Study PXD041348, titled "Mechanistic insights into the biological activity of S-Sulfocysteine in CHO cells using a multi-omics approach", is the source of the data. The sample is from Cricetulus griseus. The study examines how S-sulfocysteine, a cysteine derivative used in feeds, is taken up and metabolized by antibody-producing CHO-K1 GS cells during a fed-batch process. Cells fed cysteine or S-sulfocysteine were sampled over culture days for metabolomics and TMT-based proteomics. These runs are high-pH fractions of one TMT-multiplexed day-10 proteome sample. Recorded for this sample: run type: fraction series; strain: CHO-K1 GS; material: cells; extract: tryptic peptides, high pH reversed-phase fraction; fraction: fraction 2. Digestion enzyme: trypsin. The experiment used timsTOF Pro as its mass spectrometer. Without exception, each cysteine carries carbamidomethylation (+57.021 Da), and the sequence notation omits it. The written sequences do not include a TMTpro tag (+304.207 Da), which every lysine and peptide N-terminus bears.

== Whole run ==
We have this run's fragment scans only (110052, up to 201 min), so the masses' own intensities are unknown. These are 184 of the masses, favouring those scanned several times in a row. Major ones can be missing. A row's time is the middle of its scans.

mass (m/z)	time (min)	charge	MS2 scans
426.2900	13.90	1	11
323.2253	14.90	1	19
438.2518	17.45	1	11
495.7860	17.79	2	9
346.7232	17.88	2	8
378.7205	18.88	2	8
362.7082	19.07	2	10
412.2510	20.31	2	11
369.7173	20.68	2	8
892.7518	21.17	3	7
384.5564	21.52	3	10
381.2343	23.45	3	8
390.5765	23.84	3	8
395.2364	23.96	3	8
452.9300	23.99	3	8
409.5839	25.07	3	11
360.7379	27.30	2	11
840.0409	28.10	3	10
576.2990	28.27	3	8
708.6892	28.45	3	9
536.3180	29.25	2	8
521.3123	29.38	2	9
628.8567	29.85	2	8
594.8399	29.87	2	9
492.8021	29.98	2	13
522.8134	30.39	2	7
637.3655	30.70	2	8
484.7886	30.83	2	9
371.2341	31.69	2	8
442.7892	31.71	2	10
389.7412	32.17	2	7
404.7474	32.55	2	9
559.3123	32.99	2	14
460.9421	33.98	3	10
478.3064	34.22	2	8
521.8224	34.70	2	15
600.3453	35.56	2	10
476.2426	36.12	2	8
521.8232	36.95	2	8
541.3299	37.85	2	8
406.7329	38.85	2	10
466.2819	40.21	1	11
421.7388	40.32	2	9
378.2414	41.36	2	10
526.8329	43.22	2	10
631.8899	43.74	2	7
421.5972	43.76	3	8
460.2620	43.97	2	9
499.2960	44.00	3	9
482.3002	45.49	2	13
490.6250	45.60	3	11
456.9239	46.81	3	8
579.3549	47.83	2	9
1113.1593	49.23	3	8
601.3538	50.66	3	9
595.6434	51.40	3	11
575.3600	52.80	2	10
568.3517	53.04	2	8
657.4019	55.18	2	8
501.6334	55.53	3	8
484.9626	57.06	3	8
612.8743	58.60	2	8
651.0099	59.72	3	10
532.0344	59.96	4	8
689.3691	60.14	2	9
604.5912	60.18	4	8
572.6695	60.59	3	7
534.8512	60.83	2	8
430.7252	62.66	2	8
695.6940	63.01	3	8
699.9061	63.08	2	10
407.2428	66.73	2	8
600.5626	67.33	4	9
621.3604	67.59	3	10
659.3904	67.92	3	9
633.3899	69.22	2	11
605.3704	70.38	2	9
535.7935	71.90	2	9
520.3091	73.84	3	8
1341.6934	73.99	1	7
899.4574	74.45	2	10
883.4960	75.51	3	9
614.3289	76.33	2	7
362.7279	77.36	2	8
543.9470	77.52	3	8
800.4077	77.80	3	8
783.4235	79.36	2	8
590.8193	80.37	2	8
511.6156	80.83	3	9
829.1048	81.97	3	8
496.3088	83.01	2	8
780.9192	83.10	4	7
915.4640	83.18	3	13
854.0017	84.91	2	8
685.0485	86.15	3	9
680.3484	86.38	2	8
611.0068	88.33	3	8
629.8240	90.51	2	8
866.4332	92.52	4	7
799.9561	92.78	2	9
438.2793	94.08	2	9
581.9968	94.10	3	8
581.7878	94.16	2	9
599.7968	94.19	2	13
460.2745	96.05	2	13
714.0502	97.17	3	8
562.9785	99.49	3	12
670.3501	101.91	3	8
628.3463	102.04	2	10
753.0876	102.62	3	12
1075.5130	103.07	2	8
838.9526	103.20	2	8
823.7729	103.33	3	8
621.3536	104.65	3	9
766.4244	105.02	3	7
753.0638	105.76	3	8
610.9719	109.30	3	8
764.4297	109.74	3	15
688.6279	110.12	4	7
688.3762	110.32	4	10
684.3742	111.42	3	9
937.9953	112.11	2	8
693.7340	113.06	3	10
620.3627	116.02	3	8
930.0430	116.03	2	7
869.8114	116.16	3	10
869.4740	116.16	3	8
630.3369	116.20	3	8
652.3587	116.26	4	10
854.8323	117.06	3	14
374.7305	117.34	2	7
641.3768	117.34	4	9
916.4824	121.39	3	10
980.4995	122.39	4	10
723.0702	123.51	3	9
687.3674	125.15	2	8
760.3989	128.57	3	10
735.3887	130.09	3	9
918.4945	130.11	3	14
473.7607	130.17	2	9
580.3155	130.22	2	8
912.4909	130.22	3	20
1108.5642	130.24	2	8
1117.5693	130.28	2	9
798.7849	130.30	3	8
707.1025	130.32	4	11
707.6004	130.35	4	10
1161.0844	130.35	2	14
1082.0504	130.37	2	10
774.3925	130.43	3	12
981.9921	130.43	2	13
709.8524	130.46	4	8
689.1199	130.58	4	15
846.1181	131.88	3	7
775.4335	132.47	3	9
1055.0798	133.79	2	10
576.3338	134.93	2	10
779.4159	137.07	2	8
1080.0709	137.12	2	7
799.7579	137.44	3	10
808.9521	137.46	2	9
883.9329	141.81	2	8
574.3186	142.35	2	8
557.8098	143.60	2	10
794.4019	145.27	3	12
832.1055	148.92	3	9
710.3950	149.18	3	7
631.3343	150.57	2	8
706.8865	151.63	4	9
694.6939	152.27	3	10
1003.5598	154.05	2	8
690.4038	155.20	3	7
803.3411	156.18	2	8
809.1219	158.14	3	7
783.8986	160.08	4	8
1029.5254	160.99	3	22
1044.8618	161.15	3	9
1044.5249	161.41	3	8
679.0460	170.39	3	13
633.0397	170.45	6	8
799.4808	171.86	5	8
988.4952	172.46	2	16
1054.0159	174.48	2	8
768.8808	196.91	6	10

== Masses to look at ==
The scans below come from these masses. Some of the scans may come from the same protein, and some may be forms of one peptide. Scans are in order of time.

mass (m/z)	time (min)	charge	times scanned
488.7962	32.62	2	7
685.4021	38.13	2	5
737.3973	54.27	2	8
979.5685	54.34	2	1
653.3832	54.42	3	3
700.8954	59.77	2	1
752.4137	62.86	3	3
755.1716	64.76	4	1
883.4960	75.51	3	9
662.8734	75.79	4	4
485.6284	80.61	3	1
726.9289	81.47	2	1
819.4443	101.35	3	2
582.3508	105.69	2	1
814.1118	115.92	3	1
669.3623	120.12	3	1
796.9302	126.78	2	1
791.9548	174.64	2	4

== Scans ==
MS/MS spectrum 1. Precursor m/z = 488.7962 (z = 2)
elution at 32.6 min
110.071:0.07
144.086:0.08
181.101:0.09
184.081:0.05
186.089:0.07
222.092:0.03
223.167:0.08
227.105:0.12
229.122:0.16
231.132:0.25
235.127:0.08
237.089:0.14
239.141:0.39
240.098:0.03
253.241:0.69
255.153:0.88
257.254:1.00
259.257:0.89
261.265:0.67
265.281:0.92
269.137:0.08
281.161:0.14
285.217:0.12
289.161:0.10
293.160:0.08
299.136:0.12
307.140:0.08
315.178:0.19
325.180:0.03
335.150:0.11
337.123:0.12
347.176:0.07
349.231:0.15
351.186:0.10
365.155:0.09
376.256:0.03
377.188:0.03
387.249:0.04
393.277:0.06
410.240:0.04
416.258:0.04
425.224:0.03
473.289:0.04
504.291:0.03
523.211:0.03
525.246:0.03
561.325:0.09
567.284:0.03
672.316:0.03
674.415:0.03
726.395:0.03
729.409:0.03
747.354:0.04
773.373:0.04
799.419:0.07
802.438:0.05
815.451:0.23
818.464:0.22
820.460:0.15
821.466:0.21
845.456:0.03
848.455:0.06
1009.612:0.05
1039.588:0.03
Peak annotations: nothing assigned
First choice: unknown

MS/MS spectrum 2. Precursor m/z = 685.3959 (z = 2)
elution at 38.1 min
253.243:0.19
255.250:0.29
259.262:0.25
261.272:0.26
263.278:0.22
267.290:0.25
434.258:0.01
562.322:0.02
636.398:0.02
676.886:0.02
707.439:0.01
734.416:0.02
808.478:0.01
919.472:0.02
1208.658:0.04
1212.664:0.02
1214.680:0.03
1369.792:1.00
Peak annotations:
636.398,y3 +GQK
707.439,y4 +A
808.478,y5 +T
434.258,b1 +E
562.322,b2 +Q
919.472,b6
676.886,p-NH3^2
1369.792,p
First choice: EQTAGQK (90%)

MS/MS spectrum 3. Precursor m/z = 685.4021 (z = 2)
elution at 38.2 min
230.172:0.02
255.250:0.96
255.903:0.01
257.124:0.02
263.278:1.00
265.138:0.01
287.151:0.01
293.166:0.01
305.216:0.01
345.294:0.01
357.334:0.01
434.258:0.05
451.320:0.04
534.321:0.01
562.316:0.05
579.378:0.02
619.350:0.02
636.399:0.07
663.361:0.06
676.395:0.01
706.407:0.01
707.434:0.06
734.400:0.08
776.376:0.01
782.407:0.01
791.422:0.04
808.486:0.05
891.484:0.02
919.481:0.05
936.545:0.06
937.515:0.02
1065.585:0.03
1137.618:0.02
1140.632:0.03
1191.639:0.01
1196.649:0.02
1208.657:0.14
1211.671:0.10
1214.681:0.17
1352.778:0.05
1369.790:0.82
Same precursor as scan 2 and at about the same time. The peaks in common include that scan's b1, b2, b6, y3, y4 and y5.
Peak annotations:
451.320,y1 +K
579.378,y2 +Q
636.399,y3 +G
707.434,y4 +A
808.486,y5 +T
936.545,y6 +Q
434.258,b1 +E
562.316,b2 +Q
663.361,b3 +T
734.400,b4 +A
791.422,b5 +G
919.481,b6 +Q
534.321,a2
706.407,a4
891.484,a6
676.395,p-H2O^2
1369.790,p
305.216,cleaved tag
First choice: EQTAGQK (99%)

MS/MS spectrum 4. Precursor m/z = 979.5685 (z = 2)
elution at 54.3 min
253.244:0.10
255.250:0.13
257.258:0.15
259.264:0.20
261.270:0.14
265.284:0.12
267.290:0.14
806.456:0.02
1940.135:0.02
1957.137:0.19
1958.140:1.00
Peak annotations:
806.456,y4
1958.140,p
First choice: SEAQKPEEK (60%)

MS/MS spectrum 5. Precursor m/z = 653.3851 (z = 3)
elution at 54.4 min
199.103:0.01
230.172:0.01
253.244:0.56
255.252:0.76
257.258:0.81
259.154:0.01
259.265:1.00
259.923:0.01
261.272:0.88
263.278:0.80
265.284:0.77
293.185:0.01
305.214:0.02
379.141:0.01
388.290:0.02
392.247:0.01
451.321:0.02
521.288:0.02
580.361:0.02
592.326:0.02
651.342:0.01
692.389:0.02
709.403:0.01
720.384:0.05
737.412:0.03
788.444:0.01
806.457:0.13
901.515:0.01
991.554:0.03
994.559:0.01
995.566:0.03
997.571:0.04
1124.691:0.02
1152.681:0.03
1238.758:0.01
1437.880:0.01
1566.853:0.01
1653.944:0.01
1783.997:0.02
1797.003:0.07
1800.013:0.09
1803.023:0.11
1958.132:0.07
Peak annotations:
451.321,y1 +K
580.361,y2 +E
709.403,y3 +E
806.457,y4 +P
1238.758,y5 +K
392.247,b1 +S
521.288,b2 +E
592.326,b3 +A
720.384,b4 +Q
1152.681,b5 +K
788.444,y4-H2O
692.389,a4
1124.691,a5
1958.132,p
305.214,cleaved tag
First choice: SEAQKPEEK (90%)

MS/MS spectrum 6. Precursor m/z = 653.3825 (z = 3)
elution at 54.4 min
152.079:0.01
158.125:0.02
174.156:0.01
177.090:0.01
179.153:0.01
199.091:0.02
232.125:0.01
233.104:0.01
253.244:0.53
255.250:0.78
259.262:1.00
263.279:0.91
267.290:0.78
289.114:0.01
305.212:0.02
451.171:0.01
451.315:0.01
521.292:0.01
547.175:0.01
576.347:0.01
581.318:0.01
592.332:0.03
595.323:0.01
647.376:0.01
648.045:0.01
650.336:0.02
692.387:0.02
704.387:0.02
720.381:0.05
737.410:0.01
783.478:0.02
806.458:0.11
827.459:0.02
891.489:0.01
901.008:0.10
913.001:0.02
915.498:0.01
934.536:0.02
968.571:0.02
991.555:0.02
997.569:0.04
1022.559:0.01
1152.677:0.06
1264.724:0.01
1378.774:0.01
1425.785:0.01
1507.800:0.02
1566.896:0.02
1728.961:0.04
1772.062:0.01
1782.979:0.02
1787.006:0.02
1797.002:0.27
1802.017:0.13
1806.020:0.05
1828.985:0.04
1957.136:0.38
Same precursor as scan 5 and at about the same time. The peaks in common include that scan's b2, b3, b4, b5, y1 and y4.
Peak annotations:
451.315,y1 +K
806.458,y4 +PEE
1566.896,y8
521.292,b2 +SE
592.332,b3 +A
720.381,b4 +Q
1152.677,b5 +K
1378.774,b7 +PE
1507.800,b8 +E
692.387,y3-NH3
647.376,p-H2O^3
305.212,cleaved tag
First choice: SEAQKPEEK (90%)

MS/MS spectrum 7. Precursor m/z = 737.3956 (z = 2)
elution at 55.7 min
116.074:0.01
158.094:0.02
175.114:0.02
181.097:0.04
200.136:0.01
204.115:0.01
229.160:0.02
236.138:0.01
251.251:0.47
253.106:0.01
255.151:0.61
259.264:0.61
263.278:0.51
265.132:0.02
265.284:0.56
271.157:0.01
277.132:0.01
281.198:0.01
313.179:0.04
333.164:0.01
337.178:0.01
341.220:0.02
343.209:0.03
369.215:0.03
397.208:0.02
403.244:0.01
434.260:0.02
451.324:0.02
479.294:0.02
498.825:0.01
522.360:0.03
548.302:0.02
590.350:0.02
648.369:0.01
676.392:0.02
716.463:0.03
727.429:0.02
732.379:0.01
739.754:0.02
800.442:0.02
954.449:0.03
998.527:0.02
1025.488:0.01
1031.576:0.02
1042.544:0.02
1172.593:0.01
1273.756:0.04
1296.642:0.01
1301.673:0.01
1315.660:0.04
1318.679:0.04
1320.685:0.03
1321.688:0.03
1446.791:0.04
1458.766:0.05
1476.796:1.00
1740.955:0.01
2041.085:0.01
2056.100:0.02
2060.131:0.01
Peak annotations: nothing assigned
First choice: unassigned

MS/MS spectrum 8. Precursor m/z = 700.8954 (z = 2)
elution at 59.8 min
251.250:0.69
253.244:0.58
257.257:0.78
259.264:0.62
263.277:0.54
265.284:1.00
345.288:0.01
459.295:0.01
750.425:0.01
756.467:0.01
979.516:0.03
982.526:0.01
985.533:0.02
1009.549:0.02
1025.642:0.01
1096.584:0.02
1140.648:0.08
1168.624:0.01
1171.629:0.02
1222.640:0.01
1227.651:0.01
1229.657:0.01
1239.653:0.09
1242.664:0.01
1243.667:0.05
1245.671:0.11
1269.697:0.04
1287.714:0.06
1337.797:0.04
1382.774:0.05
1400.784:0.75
Peak annotations:
1009.549,y6
1025.642,b4
1140.648,b5 +D
1269.697,b6 +E
1400.784,p
First choice: SSKNDEL (90%)

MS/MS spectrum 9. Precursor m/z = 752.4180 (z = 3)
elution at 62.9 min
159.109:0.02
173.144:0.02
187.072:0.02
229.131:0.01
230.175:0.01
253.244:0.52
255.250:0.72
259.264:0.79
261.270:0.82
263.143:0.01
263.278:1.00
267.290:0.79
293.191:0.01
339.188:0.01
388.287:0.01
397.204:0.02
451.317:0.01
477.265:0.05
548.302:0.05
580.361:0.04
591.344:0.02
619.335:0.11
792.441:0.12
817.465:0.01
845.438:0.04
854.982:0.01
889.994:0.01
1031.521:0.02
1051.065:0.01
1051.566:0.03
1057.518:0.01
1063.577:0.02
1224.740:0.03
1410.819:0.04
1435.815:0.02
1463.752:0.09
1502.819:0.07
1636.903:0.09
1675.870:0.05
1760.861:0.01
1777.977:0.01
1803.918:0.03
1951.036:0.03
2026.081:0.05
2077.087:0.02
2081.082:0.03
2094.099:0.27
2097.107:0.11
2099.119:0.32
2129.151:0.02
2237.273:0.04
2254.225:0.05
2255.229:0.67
Peak annotations:
451.317,y1 +K
580.361,y2 +E
792.441,y4 +PD
1224.740,y5 +K
1410.819,y7 +GE
1636.903,y9 +PE
889.994,y11^2 +AA
477.265,b2 +GD
548.302,b3 +A
619.335,b4 +A
845.438,b6 +PE
1675.870,b11
339.188,y3-H2O^2
591.344,a4
2255.229,p
First choice: GDAAPEGEKPDEK (90%)

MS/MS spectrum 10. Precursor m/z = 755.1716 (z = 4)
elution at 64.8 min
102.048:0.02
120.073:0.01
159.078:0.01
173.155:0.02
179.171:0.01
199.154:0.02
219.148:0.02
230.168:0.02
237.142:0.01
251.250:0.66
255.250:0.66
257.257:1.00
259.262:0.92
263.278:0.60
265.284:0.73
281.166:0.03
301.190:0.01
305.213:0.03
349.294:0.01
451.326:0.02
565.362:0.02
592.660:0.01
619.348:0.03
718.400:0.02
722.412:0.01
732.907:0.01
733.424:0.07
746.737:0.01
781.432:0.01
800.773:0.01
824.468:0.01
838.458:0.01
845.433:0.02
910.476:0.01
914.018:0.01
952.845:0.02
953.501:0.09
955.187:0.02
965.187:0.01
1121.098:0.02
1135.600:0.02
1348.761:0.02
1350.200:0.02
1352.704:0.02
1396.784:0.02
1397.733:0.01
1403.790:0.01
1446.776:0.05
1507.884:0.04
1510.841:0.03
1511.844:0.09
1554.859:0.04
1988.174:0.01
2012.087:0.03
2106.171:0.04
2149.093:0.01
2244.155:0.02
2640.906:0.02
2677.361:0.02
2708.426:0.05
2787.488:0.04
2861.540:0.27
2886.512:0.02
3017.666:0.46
Compared with scan 9, the neutral mass is about 762.43 Da heavier. The peaks in common include that scan's b4, b6 and y1. Shifted by that mass: that scan's y4 to 1554.859 (y9 here).
Peak annotations:
451.326,y1 +K
565.362,y3 +GG
781.432,y5 +ES
1554.859,y9
619.348,b4
845.433,b6 +PE
838.458,b11^2
1446.776,b9-NH3
3017.666,p
305.213,cleaved tag
First choice: GDAAPEGEKPDEKESGGK (90%)

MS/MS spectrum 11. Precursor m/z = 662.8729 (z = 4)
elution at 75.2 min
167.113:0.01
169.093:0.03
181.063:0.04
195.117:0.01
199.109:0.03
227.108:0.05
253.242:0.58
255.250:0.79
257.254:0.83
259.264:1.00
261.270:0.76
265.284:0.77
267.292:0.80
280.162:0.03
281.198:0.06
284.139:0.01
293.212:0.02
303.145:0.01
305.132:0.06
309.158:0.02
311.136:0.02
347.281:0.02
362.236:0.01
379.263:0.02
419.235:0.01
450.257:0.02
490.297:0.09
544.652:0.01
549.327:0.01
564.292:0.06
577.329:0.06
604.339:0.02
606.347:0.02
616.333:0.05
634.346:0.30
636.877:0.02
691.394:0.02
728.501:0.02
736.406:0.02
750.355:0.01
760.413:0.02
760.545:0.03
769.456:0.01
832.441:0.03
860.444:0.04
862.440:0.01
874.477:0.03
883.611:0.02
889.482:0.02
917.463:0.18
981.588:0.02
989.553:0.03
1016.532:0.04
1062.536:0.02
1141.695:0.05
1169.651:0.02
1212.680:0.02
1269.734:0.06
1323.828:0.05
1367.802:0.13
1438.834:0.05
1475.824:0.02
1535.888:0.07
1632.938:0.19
Peak annotations:
883.611,y2 +KK
1141.695,y4 +EE
1367.802,y6 +PE
1438.834,y7 +A
1535.888,y8 +P
1632.938,y9 +P
691.394,y14^3
362.236,b1 +G
490.297,b2 +Q
577.329,b3 +S
634.346,b4 +G
860.444,b6 +PE
917.463,b7 +G
1016.532,b8 +V
616.333,b4-H2O
549.327,a3
First choice: GQSGPEGVPPAPEEEKK (99%)

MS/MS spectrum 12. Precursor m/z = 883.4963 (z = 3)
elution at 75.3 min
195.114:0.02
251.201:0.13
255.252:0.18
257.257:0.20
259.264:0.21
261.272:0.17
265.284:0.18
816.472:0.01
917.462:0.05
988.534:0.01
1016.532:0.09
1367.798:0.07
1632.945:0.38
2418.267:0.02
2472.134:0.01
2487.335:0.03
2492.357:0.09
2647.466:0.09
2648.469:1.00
Same neutral mass as scan 11, in a different charge state and at about the same time. Recurring here: scan 11's b7, b8, y6 and y9.
Peak annotations:
1367.798,y6
1632.945,y9 +PPA
917.462,b7
1016.532,b8 +V
988.534,a8
2648.469,p
First choice: GQSGPEGVPPAPEEEKK (60%)

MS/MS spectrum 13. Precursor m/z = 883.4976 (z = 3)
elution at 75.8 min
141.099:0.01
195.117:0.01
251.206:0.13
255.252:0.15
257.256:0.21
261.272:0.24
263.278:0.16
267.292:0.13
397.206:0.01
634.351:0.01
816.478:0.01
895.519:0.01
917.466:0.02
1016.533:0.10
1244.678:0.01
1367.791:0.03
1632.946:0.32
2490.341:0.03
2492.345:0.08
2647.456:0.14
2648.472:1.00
Same neutral mass as scan 11, in a different charge state. Shared peaks include scan 11's b4, b7, b8, y6 and y9.
Peak annotations:
1367.791,y6
1632.946,y9 +PPA
634.351,b4
917.466,b7 +PEG
1016.533,b8 +V
2648.472,p
First choice: GQSGPEGVPPAPEEEKK (90%)

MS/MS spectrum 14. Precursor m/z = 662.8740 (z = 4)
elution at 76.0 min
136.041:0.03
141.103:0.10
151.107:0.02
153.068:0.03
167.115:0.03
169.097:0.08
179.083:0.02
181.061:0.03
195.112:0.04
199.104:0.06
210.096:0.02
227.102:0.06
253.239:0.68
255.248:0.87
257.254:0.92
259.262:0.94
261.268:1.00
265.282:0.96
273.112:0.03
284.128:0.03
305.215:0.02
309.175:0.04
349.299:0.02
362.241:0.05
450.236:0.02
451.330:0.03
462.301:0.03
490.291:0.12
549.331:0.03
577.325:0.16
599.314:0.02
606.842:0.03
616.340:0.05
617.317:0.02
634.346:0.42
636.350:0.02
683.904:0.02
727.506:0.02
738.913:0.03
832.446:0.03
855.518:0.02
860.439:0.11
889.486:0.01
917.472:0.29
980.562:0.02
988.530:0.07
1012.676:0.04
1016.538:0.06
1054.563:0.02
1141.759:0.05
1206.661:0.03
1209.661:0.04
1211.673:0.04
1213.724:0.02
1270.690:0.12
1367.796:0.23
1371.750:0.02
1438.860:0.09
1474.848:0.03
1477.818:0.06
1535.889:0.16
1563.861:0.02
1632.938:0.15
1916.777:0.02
Same neutral mass as scan 13, at another charge and at about the same time. Recurring here: scan 13's b4, b7, b8, y6 and y9.
Peak annotations:
1012.676,y3 +EKK
1367.796,y6 +PEE
1438.860,y7 +A
1535.889,y8 +P
1632.938,y9 +P
362.241,b1 +G
490.291,b2 +Q
577.325,b3 +S
634.346,b4 +G
860.439,b6 +PE
917.472,b7 +G
1016.538,b8 +V
616.340,b4-H2O
617.317,b4-NH3
462.301,a2
549.331,a3
832.446,a6
988.530,a8
305.215,cleaved tag
First choice: GQSGPEGVPPAPEEEKK (99%)

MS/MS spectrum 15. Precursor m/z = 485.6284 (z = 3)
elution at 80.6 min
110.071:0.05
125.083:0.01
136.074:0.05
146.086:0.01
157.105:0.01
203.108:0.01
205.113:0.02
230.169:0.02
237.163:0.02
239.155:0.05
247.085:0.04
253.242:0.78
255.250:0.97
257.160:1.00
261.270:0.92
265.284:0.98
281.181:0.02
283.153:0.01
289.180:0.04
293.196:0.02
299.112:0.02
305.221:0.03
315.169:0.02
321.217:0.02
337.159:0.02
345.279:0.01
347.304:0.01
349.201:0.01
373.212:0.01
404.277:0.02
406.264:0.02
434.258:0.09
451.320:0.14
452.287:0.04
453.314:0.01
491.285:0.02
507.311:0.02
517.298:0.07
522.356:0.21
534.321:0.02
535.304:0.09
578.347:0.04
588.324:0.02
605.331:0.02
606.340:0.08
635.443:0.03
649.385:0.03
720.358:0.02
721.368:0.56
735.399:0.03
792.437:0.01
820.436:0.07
Peak annotations:
451.320,y1 +K
522.356,y2 +A
635.443,y3 +I
434.258,b1 +E
535.304,b2 +T
606.340,b3 +A
721.368,b4 +D
820.436,b5 +V
517.298,b2-H2O
406.264,a1
507.311,a2
578.347,a3
792.437,a5
First choice: ETADVIAK (99%)

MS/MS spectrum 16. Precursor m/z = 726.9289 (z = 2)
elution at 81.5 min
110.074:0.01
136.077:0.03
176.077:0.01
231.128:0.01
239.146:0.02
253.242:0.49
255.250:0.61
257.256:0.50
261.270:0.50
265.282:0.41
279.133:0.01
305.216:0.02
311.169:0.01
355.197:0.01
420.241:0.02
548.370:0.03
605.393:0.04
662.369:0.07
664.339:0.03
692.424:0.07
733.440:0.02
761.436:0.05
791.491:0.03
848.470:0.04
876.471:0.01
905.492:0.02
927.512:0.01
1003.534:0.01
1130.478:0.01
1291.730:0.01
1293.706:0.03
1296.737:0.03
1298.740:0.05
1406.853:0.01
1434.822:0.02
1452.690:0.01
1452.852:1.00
Peak annotations:
548.370,y2 +PK
605.393,y3 +G
692.424,y4 +S
791.491,y5 +V
662.369,b3 +VEE
761.436,b4 +V
848.470,b5 +S
905.492,b6 +G
733.440,a4
1452.852,p
305.216,cleaved tag
First choice: VEEVSGPK (90%)

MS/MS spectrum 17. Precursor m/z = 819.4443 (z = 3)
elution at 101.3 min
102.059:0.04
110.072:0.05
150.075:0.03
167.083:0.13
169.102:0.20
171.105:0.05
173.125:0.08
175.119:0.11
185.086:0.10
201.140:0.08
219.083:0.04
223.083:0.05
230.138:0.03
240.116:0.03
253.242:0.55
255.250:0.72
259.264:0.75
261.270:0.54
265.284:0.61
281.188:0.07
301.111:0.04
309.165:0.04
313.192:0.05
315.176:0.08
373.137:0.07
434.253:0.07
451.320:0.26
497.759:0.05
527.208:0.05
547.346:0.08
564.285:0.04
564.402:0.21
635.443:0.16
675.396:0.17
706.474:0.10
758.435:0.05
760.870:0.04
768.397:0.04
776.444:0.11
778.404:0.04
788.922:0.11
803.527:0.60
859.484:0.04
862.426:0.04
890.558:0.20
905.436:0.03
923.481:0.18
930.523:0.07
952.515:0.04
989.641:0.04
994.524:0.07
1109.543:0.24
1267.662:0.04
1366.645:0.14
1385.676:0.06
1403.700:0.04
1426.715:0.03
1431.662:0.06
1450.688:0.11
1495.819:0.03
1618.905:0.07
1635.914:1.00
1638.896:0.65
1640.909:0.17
Peak annotations:
451.320,y1 +K
564.402,y2 +I
635.443,y3 +A
706.474,y4 +A
803.527,y5 +P
890.558,y6 +S
989.641,y7 +V
434.253,b1 +E
547.346,b2 +L
675.396,b3 +Q
776.444,b4 +T
923.481,b5 +M[Oxidation]
994.524,b6 +A
1109.543,b7 +D
1366.645,b9 +QE
758.435,b4-H2O
859.484,b5-CH4SO
930.523,b6-CH4SO
1403.700,b10-CH4SO
373.137,DQE internal
First choice: ELQTM[Oxidation]ADQETVSPAAIK (99%)

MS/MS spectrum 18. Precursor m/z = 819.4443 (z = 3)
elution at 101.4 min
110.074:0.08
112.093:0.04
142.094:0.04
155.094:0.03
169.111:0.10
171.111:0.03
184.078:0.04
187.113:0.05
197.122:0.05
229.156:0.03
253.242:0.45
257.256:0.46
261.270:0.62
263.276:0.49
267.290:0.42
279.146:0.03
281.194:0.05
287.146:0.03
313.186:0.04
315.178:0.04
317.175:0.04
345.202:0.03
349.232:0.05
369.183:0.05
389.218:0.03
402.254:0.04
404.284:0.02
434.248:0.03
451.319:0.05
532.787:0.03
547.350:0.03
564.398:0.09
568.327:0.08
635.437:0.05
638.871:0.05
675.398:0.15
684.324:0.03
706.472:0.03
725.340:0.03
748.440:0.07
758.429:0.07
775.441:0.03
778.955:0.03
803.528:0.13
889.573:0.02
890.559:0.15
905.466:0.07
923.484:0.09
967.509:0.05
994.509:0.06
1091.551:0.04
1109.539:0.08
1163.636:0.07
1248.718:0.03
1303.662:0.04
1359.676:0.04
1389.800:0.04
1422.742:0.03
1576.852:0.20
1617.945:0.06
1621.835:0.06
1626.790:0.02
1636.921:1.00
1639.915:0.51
Same precursor as scan 17 and at about the same time. Recurring here: scan 17's b6, b7, y1, y2, y3, y4, y5 and y6.
Peak annotations:
451.319,y1 +K
564.398,y2 +I
635.437,y3 +A
706.472,y4 +A
803.528,y5 +P
890.559,y6 +S
675.398,b3 +ELQ
923.484,b5 +TM[Oxidation]
994.509,b6 +A
1109.539,b7 +D
758.429,b4-H2O
905.466,b5-H2O
First choice: ELQTM[Oxidation]ADQETVSPAAIK (99%)

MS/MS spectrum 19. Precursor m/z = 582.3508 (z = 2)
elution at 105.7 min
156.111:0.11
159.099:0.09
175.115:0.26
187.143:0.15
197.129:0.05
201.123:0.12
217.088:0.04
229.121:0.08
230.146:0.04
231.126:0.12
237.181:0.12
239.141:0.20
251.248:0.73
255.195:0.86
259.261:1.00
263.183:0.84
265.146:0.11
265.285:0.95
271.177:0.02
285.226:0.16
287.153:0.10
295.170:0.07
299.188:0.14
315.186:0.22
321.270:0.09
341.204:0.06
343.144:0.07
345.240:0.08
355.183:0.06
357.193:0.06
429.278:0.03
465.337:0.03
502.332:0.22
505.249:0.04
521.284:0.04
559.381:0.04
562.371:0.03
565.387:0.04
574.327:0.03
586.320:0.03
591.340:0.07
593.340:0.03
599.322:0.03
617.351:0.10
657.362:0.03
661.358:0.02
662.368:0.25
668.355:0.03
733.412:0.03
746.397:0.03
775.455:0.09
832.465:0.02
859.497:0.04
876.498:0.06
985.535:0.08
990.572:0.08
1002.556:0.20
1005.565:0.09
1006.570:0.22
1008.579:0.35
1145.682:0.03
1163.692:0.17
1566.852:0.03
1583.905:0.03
Peak annotations:
502.332,y4
617.351,y5 +D
746.397,y6 +E
662.368,b3 +LED
775.455,b4 +L
876.498,b5 +T
271.177,y2-NH3
1163.692,p
First choice: LEDLTLR (90%)

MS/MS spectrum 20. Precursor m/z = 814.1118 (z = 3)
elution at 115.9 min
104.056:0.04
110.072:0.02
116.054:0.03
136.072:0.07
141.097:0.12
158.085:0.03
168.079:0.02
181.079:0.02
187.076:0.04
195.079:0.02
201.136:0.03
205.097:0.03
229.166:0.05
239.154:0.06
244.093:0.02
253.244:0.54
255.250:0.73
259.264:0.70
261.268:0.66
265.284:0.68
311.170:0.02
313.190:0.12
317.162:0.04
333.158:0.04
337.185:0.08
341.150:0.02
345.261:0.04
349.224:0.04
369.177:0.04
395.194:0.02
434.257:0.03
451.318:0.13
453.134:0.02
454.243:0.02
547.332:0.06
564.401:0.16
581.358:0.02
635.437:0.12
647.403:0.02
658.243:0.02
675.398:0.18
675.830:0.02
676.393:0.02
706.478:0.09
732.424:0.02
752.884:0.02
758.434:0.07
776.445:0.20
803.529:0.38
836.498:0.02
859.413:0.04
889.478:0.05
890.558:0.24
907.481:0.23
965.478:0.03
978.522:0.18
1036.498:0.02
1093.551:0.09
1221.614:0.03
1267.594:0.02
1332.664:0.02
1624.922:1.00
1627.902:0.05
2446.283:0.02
Against scan 17, the neutral mass is about 16.00 Da lighter. Recurring here: scan 17's b3, b4, y1, y2, y3, y4, y5 and y6. Shifted by that mass: that scan's b5 to 907.481, b6 to 978.522, b7 to 1093.551.
Peak annotations:
451.318,y1 +K
564.401,y2 +I
635.437,y3 +A
706.478,y4 +A
803.529,y5 +P
890.558,y6 +S
434.257,b1 +E
547.332,b2 +L
675.398,b3 +Q
776.445,b4 +T
907.481,b5 +M
978.522,b6 +A
1093.551,b7 +D
1221.614,b8 +Q
758.434,b4-H2O
889.478,b5-H2O
647.403,a3
First choice: ELQTMADQETVSPAAIK (99%)

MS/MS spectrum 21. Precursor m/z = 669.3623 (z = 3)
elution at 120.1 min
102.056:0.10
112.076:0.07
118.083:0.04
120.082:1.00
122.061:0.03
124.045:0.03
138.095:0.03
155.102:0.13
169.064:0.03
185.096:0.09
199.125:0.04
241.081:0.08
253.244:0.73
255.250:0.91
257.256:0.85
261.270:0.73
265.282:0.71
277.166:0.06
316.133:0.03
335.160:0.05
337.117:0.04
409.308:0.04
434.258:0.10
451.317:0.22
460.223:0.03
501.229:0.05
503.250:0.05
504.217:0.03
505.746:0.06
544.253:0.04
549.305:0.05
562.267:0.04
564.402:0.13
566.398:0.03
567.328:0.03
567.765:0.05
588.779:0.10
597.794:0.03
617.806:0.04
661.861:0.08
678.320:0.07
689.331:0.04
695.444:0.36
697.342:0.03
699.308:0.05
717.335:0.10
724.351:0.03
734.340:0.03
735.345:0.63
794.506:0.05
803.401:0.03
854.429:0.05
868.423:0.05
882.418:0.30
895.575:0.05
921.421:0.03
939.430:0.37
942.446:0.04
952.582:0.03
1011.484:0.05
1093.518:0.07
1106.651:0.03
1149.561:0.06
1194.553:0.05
Peak annotations:
451.317,y1 +K
564.402,y2 +L
695.444,y3 +M
794.506,y4 +V
895.575,y5 +T
434.258,b1 +E
678.320,b3 +DE
735.345,b4 +G
882.418,b5 +F
939.430,b6 +G
1106.651,y8-H2O
717.335,b4-H2O
921.421,b6-H2O
1093.518,b8-H2O
1194.553,b9-H2O
102.056,imm E
120.082,imm F
First choice: EDEGFGATTVMLK (99%)

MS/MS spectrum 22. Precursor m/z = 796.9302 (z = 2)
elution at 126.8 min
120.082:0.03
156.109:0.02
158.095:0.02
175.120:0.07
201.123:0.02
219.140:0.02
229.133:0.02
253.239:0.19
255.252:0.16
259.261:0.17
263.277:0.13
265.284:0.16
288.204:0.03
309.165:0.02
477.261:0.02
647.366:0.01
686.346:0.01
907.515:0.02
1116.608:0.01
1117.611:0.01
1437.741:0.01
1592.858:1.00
Peak annotations:
175.120,y1 +R
288.204,y2 +L
686.346,y6
1116.608,y10
477.261,b2 +GD
647.366,b4 +LG
907.515,b6 +FL
158.095,y1-NH3
1592.858,p
120.082,imm F
1117.611,y10 iso1
First choice: GDLGFLGPEDLR (90%)

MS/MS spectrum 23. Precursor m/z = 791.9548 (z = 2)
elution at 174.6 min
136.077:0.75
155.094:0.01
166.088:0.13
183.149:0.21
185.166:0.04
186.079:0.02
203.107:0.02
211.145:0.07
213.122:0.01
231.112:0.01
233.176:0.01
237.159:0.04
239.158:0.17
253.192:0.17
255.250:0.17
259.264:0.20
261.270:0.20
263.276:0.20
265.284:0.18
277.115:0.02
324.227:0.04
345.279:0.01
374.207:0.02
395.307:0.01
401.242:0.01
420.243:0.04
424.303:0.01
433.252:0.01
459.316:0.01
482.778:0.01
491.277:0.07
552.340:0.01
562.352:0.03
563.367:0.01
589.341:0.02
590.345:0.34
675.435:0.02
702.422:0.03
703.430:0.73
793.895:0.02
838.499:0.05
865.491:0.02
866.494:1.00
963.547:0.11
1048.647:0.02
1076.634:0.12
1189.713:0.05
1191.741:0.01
Peak annotations:
166.088,y1 +F
420.243,b1 +D
491.277,b2 +A
590.345,b3 +V
703.430,b4 +I
866.494,b5 +Y
963.547,b6 +P
1076.634,b7 +I
1189.713,b8 +L
277.115,y2-H2O
562.352,a3
675.435,a4
838.499,a5
183.149,PI-CO internal
211.145,PI internal
324.227,PIL internal
374.207,IYP internal
552.340,PILVE internal
136.077,imm Y
First choice: DAVIYPILVEF (99%)

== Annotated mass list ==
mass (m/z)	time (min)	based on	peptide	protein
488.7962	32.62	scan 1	no label	-
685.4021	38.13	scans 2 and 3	EQTAGQK	HYOU1
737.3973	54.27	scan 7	no label	-
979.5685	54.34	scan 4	SEAQKPEEK (uncertain)	HYOU1, if the peptide is right
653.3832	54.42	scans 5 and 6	SEAQKPEEK	HYOU1
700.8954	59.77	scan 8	SSKNDEL	HYOU1
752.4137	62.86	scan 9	GDAAPEGEKPDEK	HYOU1
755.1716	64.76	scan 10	GDAAPEGEKPDEKESGGK	HYOU1
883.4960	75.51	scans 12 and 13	GQSGPEGVPPAPEEEKK	HYOU1
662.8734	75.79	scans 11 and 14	GQSGPEGVPPAPEEEKK	HYOU1
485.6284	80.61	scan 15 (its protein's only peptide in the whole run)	ETADVIAK	Trappc3 (rests on one peptide)
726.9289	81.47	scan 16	VEEVSGPK	Oxr1
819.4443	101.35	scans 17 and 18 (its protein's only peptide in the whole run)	ELQTM[Oxidation]ADQETVSPAAIK	Pyrroline-5-carboxylate reductase (A0A061I186) (rests on one peptide)
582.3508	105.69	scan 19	LEDLTLR	HYOU1
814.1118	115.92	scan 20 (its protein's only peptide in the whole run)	ELQTMADQETVSPAAIK	Pyrroline-5-carboxylate reductase (A0A061I186) (rests on one peptide)
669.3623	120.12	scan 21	EDEGFGATTVMLK	HYOU1
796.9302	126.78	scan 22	GDLGFLGPEDLR	HYOU1
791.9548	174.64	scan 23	DAVIYPILVEF	HYOU1

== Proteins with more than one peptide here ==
- Scans 2, 3, 5, 6, 8, 9, 10, 11, 13, 14, 19, 21, 22 and 23: 10 peptides of Hypoxia up-regulated protein 1 (HYOU1, Q60432). These scans cover residues 439-449, 498-509, 643-686, 723-729, 783-795, 985-991 and 993-999 of its 999 residues. Scans 4 and 12 may belong here too.